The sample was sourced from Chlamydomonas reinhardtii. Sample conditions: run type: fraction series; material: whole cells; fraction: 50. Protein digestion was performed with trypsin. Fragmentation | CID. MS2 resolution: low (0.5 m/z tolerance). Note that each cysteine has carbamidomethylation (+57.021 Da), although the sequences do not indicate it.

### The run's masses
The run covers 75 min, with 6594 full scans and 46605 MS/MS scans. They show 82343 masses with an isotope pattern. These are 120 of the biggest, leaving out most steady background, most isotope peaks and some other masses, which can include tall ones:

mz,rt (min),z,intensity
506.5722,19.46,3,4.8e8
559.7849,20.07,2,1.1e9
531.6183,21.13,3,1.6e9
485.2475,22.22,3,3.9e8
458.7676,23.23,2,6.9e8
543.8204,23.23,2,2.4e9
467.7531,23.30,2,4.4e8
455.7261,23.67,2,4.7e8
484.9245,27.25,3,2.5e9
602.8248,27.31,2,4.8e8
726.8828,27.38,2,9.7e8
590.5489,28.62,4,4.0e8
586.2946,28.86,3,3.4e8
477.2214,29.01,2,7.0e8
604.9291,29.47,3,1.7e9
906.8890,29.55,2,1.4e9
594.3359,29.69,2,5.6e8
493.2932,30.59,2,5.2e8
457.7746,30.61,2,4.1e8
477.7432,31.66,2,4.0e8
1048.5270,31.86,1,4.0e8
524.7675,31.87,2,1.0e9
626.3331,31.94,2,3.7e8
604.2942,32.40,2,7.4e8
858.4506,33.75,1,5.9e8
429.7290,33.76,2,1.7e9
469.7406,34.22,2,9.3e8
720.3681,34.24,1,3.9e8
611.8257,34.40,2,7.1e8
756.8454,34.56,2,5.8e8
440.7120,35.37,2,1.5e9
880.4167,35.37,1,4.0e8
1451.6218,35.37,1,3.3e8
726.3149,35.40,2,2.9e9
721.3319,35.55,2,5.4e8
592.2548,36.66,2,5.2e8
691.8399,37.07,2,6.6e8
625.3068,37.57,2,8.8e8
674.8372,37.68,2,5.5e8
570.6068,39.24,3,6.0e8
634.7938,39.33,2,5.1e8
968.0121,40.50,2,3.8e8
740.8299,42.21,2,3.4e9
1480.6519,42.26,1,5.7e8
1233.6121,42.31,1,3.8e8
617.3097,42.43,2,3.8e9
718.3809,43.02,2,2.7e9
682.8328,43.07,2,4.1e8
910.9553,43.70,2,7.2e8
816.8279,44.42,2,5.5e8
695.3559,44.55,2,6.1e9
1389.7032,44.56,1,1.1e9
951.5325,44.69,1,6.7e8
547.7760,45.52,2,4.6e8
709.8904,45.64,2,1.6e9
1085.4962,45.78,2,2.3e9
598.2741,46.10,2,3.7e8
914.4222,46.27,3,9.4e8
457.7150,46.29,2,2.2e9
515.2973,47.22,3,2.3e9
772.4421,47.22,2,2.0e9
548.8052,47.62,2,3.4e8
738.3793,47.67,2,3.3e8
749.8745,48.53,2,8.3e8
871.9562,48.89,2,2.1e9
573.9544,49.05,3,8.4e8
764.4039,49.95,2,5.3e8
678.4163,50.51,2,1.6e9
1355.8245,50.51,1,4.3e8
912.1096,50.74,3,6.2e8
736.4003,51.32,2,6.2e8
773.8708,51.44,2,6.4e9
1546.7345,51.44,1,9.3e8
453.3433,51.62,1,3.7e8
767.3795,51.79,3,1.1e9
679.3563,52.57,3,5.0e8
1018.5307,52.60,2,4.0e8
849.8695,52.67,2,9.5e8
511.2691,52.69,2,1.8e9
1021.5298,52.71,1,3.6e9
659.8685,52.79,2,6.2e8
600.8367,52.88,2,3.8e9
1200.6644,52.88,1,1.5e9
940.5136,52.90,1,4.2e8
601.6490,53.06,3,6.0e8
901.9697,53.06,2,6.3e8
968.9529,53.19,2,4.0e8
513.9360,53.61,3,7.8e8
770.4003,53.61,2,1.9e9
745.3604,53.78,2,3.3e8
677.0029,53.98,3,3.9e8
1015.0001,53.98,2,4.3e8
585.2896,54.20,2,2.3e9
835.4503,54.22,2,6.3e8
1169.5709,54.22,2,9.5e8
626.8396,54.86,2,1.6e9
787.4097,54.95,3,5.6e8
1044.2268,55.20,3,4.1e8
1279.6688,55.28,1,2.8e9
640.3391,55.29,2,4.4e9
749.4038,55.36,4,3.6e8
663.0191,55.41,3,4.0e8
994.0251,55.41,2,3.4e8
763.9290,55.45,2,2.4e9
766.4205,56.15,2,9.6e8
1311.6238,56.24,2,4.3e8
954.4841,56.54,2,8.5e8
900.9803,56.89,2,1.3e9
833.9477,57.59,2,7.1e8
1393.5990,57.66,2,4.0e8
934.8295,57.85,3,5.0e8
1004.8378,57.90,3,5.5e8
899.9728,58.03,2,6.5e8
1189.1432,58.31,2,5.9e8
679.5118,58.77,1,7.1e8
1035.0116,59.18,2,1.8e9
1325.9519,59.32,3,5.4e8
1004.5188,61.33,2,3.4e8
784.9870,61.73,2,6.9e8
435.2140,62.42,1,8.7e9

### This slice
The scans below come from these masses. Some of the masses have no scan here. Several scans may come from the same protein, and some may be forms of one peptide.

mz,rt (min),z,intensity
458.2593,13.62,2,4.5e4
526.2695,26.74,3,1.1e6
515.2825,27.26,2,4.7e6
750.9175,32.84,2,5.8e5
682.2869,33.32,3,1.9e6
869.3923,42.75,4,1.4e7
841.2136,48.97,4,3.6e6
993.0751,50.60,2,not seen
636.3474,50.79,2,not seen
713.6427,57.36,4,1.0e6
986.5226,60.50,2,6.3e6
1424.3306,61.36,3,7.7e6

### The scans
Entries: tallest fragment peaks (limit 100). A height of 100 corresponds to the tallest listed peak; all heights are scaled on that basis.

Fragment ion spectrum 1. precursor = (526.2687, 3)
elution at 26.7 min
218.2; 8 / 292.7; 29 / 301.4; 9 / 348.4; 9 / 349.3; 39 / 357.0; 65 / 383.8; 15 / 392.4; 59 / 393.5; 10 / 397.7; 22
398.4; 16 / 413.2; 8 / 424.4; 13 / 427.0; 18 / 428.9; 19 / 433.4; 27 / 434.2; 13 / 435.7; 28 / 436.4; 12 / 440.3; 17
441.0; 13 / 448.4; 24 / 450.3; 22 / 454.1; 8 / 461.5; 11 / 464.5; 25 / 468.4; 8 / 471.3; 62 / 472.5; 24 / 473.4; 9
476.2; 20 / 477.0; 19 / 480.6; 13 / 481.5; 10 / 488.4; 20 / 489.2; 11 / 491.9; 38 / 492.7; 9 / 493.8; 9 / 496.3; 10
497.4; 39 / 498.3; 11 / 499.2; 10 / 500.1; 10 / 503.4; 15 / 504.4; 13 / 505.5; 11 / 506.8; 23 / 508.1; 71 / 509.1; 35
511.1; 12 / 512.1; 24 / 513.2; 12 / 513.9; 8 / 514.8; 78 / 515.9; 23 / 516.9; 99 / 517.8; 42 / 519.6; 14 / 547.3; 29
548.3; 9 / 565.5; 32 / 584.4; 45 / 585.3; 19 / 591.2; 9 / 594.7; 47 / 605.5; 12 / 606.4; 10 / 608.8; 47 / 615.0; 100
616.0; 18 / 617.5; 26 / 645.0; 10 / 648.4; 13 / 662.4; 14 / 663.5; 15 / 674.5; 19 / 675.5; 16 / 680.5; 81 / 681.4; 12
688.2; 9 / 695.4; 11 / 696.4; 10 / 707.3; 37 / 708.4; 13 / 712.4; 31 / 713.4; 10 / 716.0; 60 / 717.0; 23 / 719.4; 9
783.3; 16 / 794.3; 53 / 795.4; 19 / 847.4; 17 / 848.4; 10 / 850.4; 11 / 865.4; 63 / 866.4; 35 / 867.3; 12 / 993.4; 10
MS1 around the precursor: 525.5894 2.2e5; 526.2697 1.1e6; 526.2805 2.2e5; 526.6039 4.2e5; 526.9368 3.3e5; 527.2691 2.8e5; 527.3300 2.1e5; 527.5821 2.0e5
Rank 1: RADQLQASCVVMAK
Match probability: 0.99
Could also be: none found
From: UspA domain-containing protein (CHLRE_12g542350v5, A8IXZ2)
Peak assignments:
mz,ion
615.0,b11^2+
680.5,b12^2+
357.0,b6^2+
865.4,y8
471.3,b4
716.0,b13^2+
392.4,b7^2+
794.3,y7
584.4,b5
497.4,y9^2+
349.3,y3
707.3,y6
866.4,y8 isotope
565.5,b10^2+
712.4,b6
292.7,b5^2+
547.3,y5
435.7,b8^2+
433.4,y8^2+
472.5,b4 isotope
397.7,y7^2+
585.3,b5 isotope
795.4,y7 isotope
783.3,b7
708.4,y6 isotope
713.4,b6 isotope
993.4,y9
548.3,y5 isotope
218.2,y2

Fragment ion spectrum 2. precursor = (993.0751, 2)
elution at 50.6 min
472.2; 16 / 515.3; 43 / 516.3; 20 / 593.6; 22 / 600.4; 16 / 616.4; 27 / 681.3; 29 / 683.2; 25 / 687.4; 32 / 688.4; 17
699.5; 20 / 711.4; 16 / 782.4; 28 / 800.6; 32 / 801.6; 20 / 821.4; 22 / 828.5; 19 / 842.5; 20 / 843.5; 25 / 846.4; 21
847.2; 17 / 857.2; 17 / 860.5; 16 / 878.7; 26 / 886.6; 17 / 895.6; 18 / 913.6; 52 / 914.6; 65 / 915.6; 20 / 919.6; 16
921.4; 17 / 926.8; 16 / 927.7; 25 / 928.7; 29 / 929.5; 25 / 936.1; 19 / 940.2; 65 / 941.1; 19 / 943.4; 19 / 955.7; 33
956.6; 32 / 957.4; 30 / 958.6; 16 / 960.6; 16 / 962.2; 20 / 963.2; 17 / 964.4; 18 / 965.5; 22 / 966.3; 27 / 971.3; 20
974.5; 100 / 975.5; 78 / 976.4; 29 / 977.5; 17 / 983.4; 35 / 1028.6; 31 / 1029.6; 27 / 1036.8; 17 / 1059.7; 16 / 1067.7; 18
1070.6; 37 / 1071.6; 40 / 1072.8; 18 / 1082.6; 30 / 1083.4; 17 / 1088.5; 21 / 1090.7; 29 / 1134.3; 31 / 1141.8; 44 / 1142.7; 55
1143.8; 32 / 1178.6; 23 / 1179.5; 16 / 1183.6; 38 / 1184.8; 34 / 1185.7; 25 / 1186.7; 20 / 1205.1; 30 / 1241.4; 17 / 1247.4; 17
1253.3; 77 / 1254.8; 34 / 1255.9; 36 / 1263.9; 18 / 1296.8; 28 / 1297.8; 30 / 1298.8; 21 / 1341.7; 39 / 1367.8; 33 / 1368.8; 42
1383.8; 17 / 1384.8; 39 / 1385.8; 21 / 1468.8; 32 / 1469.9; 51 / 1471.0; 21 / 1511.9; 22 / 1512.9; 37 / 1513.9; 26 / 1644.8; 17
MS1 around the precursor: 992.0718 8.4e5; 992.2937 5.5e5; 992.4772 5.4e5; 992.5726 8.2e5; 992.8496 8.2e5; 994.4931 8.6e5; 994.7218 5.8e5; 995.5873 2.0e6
Rank 1: KVEDKEILDLLATPISAK with an M+2 precursor
Match probability: 0.99
Could also be: none found
From: Peptidase M24 domain-containing protein (CHLRE_13g604650v5, A8JAW4)
Peak assignments:
mz,ion
913.6,y9
1141.8,y11
515.3,y5
1183.6,b10
1070.6,b9
983.4,precursor-H2O^2+
1254.8,y12
1184.8,b10 isotope
1367.8,b12
955.7,b8
800.6,y8
687.4,y7
1468.8,b13
1028.6,y10
1296.8,b11
616.4,y6
878.7,y16^2+
1511.9,y14
801.6,y8 isotope
516.3,y5 isotope
842.5,b7
895.6,y9-H2O
688.4,y7 isotope
1383.8,y13
711.4,b6-H2O
472.2,b4
600.4,b5

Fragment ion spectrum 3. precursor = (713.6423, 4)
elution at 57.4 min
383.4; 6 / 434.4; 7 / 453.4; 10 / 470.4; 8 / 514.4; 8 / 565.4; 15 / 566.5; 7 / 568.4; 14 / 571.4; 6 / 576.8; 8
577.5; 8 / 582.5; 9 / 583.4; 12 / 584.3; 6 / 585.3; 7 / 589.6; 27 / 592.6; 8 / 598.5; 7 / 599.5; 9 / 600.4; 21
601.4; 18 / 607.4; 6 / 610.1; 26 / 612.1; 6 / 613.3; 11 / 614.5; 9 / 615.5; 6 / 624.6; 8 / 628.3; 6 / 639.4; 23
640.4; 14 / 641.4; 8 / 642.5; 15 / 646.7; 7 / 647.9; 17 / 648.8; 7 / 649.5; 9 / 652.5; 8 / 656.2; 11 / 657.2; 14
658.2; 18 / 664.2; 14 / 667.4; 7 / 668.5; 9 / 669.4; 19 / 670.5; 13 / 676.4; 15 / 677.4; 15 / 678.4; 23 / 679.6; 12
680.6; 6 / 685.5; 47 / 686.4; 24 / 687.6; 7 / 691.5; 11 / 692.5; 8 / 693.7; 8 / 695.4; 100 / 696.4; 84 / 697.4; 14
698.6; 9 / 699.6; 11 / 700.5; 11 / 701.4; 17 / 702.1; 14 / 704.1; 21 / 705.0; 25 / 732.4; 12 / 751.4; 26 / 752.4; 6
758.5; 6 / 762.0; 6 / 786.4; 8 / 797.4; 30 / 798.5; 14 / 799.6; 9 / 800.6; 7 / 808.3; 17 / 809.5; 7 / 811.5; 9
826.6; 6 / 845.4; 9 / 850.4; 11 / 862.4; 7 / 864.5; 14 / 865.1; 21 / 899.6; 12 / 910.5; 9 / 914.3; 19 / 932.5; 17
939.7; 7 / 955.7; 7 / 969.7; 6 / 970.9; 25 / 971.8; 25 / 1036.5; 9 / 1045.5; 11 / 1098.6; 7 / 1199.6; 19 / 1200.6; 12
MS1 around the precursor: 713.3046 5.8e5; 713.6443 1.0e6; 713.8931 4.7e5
Rank 1: EKLDNLITTKPVVYLVNLSAADFMR with an M+1 precursor
Match probability: 0.98
Could also be: none found
From: Obg-like ATPase 1 (CHLRE_02g083600v5, A8I882)
Peak assignments:
mz,ion
695.4,b6-H2O
685.5,b18^3+ or a6
797.4,y7
639.4,y5
600.4,b5
914.3,b16^2+
808.3,b14^2+
798.5,y7 isotope
568.4,y4
453.4,y3
910.5,y8
826.6,b7

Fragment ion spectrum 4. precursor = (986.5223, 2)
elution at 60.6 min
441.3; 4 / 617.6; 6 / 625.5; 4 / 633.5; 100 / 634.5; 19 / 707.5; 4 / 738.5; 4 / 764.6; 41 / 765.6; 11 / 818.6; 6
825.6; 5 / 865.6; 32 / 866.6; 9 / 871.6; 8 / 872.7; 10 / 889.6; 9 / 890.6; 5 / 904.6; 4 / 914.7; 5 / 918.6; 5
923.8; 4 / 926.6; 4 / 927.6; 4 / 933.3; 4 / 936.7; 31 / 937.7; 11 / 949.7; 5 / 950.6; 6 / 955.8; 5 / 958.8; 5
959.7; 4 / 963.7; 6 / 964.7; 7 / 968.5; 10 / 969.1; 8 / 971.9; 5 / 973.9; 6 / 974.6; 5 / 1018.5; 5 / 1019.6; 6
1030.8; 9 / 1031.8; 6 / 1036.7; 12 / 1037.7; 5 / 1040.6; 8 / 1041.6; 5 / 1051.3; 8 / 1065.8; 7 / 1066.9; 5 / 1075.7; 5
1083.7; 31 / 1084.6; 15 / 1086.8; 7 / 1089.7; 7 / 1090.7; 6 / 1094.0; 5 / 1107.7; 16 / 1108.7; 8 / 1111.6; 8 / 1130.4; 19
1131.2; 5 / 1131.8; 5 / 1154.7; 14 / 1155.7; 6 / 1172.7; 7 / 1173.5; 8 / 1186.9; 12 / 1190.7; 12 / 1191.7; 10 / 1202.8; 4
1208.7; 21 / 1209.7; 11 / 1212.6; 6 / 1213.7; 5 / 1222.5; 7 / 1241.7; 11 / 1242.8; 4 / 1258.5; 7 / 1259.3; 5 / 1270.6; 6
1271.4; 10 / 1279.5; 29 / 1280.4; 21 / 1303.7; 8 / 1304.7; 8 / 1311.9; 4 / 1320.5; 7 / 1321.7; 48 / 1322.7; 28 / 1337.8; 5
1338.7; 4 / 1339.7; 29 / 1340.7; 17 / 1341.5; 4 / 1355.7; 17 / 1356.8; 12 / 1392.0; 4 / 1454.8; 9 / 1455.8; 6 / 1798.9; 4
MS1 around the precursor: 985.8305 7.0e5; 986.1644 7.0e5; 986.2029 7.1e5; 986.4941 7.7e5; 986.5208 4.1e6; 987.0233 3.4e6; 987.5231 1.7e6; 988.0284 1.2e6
Rank 1: AVFSLVNSAFATMPFTLR
Match probability: 0.99
Could also be: none found
From: Peptidase M24 domain-containing protein (CHLRE_13g604650v5, A8JAW4)
Peak assignments:
mz,ion
633.5,y5
764.6,y6
865.6,y7
936.7,y8
1083.7,y9
1339.7,b13
1208.7,b12
634.5,y5 isotope
1355.7,y12
1340.7,b13 isotope
1107.7,b11
1084.6,y9 isotope
1154.7,y10
1190.7,b12-H2O
1036.7,b10
1356.8,y12 isotope
765.6,y6 isotope
1209.7,b12 isotope
1241.7,y11
937.7,y8 isotope
1454.8,y13
889.6,b9
866.6,y7 isotope
1108.7,b11 isotope
871.6,b9-H2O
1089.7,b11-H2O
1155.7,y10 isotope
1019.6,b10-NH3
617.6,b6
1455.8,y13 isotope
818.6,b8
918.6,y8-H2O
890.6,b9 isotope
1337.8,y12-H2O
1037.7,b10 isotope
1242.8,y11 isotope

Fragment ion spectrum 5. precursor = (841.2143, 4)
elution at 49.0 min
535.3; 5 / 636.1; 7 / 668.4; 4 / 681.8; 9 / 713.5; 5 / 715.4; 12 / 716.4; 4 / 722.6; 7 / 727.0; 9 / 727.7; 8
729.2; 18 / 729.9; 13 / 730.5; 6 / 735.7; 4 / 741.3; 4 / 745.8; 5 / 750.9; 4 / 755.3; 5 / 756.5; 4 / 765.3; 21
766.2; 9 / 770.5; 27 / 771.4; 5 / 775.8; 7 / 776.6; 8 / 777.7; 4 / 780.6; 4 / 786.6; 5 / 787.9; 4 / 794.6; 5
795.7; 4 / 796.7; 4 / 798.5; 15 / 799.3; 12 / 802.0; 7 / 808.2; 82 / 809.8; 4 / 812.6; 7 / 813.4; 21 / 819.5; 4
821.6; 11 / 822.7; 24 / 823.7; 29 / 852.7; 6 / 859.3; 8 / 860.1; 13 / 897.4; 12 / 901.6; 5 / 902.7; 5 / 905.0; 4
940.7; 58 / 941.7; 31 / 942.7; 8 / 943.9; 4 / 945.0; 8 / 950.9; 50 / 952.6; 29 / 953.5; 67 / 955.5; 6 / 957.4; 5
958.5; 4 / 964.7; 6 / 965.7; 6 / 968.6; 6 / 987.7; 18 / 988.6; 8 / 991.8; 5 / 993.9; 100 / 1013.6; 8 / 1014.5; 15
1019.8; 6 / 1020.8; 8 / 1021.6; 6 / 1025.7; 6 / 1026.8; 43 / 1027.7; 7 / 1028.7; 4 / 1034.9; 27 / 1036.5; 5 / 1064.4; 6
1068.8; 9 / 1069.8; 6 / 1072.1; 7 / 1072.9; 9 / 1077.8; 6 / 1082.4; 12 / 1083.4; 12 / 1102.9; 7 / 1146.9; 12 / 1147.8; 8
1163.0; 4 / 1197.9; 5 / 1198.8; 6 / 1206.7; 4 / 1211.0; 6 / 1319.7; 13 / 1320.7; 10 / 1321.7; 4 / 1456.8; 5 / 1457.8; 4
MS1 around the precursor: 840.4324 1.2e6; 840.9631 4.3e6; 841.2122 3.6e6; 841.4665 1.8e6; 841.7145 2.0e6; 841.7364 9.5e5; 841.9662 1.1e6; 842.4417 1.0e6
Rank 1: LGLVECLNHGLLHPYPVLHEKPGEVVAQIK with an M+2 precursor
Match probability: 0.98
Could also be: none found
From: Peptidase M24 domain-containing protein (CHLRE_13g604650v5, A8JAW4)
Peak assignments:
mz,ion
940.7,y9
941.7,y9 isotope
952.6,y17^2+
822.7,y15^2+
729.2,b13^2+
1319.7,b12
1146.9,b20^2+
1082.4,b19^2+
1320.7,b12 isotope
1068.8,y10 or y19-H2O^2+
859.3,b15^2+ or y23^3+
1013.6,b18^2+
1077.8,y19^2+
1036.5,b9
786.6,y7
1456.8,b13
1457.8,b13 isotope
1206.7,b11

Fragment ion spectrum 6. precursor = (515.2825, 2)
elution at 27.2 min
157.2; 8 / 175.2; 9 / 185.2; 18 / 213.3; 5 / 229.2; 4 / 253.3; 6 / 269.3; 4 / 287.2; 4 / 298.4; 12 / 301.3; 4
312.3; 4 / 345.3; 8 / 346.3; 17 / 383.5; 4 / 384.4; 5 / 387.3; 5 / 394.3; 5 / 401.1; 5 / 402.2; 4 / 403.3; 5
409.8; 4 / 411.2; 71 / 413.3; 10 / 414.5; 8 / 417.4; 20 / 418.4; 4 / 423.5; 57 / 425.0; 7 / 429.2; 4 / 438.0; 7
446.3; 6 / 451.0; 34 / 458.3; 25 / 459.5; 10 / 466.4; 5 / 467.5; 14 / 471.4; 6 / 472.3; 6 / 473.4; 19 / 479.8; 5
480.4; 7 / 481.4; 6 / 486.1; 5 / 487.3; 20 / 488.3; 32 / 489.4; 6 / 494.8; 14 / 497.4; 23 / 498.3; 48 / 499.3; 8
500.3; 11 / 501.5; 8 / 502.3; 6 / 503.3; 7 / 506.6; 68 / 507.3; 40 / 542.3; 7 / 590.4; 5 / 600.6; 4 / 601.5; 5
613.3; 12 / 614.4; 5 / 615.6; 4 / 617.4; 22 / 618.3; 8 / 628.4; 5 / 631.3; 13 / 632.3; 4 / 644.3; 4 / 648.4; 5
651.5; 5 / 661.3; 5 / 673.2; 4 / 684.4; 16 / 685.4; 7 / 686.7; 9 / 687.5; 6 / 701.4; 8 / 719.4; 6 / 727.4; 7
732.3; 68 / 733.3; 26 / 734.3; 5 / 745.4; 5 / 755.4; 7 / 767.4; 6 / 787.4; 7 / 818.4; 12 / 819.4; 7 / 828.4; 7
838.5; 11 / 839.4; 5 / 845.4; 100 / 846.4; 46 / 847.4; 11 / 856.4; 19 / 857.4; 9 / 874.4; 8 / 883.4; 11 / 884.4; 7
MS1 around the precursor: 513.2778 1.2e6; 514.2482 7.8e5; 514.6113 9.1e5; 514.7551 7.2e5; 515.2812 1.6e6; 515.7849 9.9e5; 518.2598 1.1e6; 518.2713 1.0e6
Rank 1: ALLDEAAAQK
Match probability: 0.99
Could also be: none found
From: Peptidase M24 domain-containing protein (CHLRE_13g604650v5, A8JAW4)
Peak assignments:
mz,ion
845.4,y8
732.3,y7
506.6,precursor-H2O^2+
423.5,y8^2+
846.4,y8 isotope
488.3,y5
733.3,y7 isotope
617.4,y6
417.4,y4
185.2,b2
346.3,y3
684.4,b7
298.4,b3
613.3,b6
883.4,b9
413.3,b4
157.2,a2
618.3,y6 isotope
884.4,b9 isotope
685.4,b7 isotope
755.4,b8
542.3,b5
489.4,y5 isotope
614.4,b6 isotope
418.4,y4 isotope

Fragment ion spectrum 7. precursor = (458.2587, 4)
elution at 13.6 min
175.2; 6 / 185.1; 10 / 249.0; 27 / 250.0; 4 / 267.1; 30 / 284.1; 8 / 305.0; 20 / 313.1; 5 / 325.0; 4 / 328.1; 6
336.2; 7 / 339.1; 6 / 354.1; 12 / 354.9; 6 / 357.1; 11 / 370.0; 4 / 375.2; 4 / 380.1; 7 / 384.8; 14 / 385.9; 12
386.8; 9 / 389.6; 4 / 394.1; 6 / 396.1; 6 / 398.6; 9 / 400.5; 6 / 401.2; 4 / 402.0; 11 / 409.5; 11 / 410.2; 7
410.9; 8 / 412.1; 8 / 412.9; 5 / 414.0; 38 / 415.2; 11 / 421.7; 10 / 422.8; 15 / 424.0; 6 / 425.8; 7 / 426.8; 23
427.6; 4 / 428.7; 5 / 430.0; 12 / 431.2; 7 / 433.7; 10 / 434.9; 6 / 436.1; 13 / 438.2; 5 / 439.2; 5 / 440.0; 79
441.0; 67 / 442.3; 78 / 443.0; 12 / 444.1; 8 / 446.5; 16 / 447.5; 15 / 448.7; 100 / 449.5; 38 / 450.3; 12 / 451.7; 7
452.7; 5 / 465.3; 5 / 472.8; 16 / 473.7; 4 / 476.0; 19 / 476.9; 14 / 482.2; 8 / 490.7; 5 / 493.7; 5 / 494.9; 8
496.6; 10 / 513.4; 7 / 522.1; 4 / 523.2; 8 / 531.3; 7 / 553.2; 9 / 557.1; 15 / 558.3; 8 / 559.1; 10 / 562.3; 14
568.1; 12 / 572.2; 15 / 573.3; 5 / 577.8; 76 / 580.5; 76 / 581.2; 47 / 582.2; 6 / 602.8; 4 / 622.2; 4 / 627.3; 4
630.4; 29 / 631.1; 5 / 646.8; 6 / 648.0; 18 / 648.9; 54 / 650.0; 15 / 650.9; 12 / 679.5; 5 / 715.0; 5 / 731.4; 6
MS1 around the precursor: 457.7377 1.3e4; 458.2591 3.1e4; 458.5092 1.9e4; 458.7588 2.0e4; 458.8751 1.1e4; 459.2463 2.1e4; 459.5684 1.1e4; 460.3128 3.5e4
Rank 1: unassigned

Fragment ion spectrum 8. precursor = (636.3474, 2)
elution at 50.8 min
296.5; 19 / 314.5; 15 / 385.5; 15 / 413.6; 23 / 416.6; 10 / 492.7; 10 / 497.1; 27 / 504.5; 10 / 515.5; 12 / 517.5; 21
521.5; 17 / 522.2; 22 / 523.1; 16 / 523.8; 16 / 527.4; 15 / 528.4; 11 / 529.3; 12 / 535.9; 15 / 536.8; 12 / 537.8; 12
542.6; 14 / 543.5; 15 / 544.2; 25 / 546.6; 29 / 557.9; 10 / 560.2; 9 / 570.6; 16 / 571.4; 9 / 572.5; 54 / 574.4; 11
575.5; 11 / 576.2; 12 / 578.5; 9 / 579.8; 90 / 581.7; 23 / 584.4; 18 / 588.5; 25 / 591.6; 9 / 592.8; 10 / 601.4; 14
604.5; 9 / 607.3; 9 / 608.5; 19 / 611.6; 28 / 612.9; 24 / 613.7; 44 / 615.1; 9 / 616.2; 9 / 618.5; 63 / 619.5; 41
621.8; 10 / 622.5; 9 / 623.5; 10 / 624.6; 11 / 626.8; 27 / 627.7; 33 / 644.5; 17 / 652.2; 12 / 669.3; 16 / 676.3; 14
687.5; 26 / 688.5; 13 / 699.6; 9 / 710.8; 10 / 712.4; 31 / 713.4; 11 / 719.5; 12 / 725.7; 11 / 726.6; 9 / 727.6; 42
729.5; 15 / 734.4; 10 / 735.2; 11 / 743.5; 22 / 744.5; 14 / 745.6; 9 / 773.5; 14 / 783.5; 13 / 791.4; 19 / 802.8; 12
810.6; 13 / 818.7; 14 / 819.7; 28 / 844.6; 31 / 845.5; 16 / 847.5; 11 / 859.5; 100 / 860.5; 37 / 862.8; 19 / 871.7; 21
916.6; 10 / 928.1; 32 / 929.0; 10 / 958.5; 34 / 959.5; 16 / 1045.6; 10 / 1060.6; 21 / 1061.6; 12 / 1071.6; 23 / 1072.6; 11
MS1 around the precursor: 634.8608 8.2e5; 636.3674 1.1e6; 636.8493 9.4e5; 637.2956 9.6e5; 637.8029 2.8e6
Rank 1: ISLVFTSTFEK
Match probability: 0.99
Could also be: none found
From: Obg-like ATPase 1 (CHLRE_02g083600v5, A8I882)
Peak assignments:
mz,ion
859.5,y7
579.8,y10^2+
860.5,y7 isotope
958.5,y8
627.7,precursor-H2O^2+
712.4,y6
1071.6,y9
959.5,y8 isotope
1072.6,y9 isotope
713.4,y6 isotope

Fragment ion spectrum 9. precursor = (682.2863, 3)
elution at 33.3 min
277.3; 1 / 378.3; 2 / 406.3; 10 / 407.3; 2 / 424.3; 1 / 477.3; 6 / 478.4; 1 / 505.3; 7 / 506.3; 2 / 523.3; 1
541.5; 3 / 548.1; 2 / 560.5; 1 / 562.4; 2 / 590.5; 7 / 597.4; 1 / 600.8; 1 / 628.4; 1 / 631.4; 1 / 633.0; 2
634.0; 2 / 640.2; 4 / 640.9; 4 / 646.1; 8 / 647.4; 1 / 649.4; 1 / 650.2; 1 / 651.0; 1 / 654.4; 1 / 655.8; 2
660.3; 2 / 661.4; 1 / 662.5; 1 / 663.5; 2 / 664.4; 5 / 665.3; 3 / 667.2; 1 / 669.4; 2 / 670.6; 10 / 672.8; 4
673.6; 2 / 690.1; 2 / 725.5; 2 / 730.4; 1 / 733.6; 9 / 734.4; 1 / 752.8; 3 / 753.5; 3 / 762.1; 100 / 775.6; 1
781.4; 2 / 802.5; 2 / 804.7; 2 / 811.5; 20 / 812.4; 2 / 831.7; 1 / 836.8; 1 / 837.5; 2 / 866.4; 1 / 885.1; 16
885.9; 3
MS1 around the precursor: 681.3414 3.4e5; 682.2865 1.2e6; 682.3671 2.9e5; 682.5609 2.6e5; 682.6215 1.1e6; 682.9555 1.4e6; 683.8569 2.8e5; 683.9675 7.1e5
Rank 1: EFFVGSVCNYCTHHCK
Match probability: 0.90
Could also be: none found
From: UspA domain-containing protein (CHLRE_12g542350v5, A8IXZ2)
Peak assignments:
mz,ion
762.1,y12^2+
811.5,y13^2+
885.1,y14^2+
406.3,b3-H2O
733.6,y11^2+
505.3,b4-H2O
664.4,y5-H2O
640.2,y9^2+
690.1,y10^2+
562.4,b5-H2O
407.3,b3-H2O isotope
506.3,b4-H2O isotope

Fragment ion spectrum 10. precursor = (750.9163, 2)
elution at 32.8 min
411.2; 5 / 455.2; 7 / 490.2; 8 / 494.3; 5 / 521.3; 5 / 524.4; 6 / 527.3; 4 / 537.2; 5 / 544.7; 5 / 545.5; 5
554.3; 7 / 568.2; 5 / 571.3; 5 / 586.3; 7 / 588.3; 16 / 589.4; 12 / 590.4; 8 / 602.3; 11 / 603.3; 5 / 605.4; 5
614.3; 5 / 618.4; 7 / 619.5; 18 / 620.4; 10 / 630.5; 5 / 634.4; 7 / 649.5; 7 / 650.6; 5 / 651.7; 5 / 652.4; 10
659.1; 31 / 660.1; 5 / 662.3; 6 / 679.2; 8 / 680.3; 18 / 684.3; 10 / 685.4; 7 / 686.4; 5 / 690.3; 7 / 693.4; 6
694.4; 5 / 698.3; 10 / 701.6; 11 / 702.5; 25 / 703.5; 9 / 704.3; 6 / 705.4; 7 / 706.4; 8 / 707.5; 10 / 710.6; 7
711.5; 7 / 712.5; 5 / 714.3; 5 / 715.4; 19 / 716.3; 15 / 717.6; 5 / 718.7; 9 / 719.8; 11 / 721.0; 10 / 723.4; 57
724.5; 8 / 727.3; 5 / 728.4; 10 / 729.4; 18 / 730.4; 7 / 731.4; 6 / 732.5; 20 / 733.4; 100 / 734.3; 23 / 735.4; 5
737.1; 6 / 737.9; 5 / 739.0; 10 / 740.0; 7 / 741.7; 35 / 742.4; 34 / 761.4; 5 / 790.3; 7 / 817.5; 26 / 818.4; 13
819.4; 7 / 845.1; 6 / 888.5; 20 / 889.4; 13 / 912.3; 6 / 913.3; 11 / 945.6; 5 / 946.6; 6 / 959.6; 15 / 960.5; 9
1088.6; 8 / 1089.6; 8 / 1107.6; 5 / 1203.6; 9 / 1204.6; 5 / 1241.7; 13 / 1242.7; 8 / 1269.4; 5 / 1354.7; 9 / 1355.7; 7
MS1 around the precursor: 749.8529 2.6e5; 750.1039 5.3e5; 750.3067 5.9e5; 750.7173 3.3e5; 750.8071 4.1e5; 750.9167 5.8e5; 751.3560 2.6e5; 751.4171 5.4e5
Against scan 6, this peptide measures about 471.27 Da heavier. Recurring here: scan 6's b7. Moved by the same mass: that scan's b9 to 1354.7 (b13 here), y3 to 817.5 (y7 here), y4 to 888.5 (y8 here), y5 to 959.6 (y9 here), y6 to 1088.6 (y10 here).
Rank 1: ALLDEAAAQKTELK
Match probability: 0.99
Could also be: none found
From: Peptidase M24 domain-containing protein (CHLRE_13g604650v5, A8JAW4)
Peak assignments:
mz,ion
741.7,precursor-H2O^2+
659.1,y12^2+
817.5,y7
888.5,y8
715.4,y13^2+
729.4,y6-NH3
959.6,y9
1241.7,b12
818.4,y7 isotope
889.4,y8 isotope
602.3,y11^2+
728.4,y6-H2O
684.3,b7
1203.6,y11
960.5,y9 isotope
1354.7,b13
1088.6,y10
490.2,y4
1242.7,b12 isotope
730.4,y6-NH3 isotope
618.4,y5
1355.7,b13 isotope
524.4,b5-H2O
1204.6,y11 isotope

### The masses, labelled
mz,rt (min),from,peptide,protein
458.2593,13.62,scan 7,unassigned,-
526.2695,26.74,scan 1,RADQLQASCVVMAK,UspA domain-containing protein (A8IXZ2)
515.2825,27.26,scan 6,ALLDEAAAQK,Peptidase M24 domain-containing protein (A8JAW4)
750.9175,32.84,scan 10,ALLDEAAAQKTELK,Peptidase M24 domain-containing protein (A8JAW4)
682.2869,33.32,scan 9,EFFVGSVCNYCTHHCK,UspA domain-containing protein (A8IXZ2)
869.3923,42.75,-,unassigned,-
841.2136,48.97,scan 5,LGLVECLNHGLLHPYPVLHEKPGEVVAQIK with an M+2 precursor,Peptidase M24 domain-containing protein (A8JAW4)
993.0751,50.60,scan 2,KVEDKEILDLLATPISAK with an M+2 precursor,Peptidase M24 domain-containing protein (A8JAW4)
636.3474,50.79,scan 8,ISLVFTSTFEK,Obg-like ATPase 1 (A8I882)
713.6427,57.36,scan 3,EKLDNLITTKPVVYLVNLSAADFMR with an M+1 precursor,Obg-like ATPase 1 (A8I882)
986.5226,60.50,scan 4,AVFSLVNSAFATMPFTLR,Peptidase M24 domain-containing protein (A8JAW4)
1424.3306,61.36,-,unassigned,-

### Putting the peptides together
- Scans 1 and 9: 2 peptides of UspA domain-containing protein (CHLRE_12g542350v5, A8IXZ2). These scans cover residues 115-128 and 136-151 of its 160 residues.
- Scans 2, 4, 5, 6 and 10: 5 peptides of Peptidase M24 domain-containing protein (CHLRE_13g604650v5, A8JAW4). These scans cover residues 260-291, 297-326 and 352-369 of its 387 residues.
- Scans 3 and 8: 2 peptides of Obg-like ATPase 1 (CHLRE_02g083600v5, A8I882). These scans cover residues 181-191 and 217-241 of its 403 residues.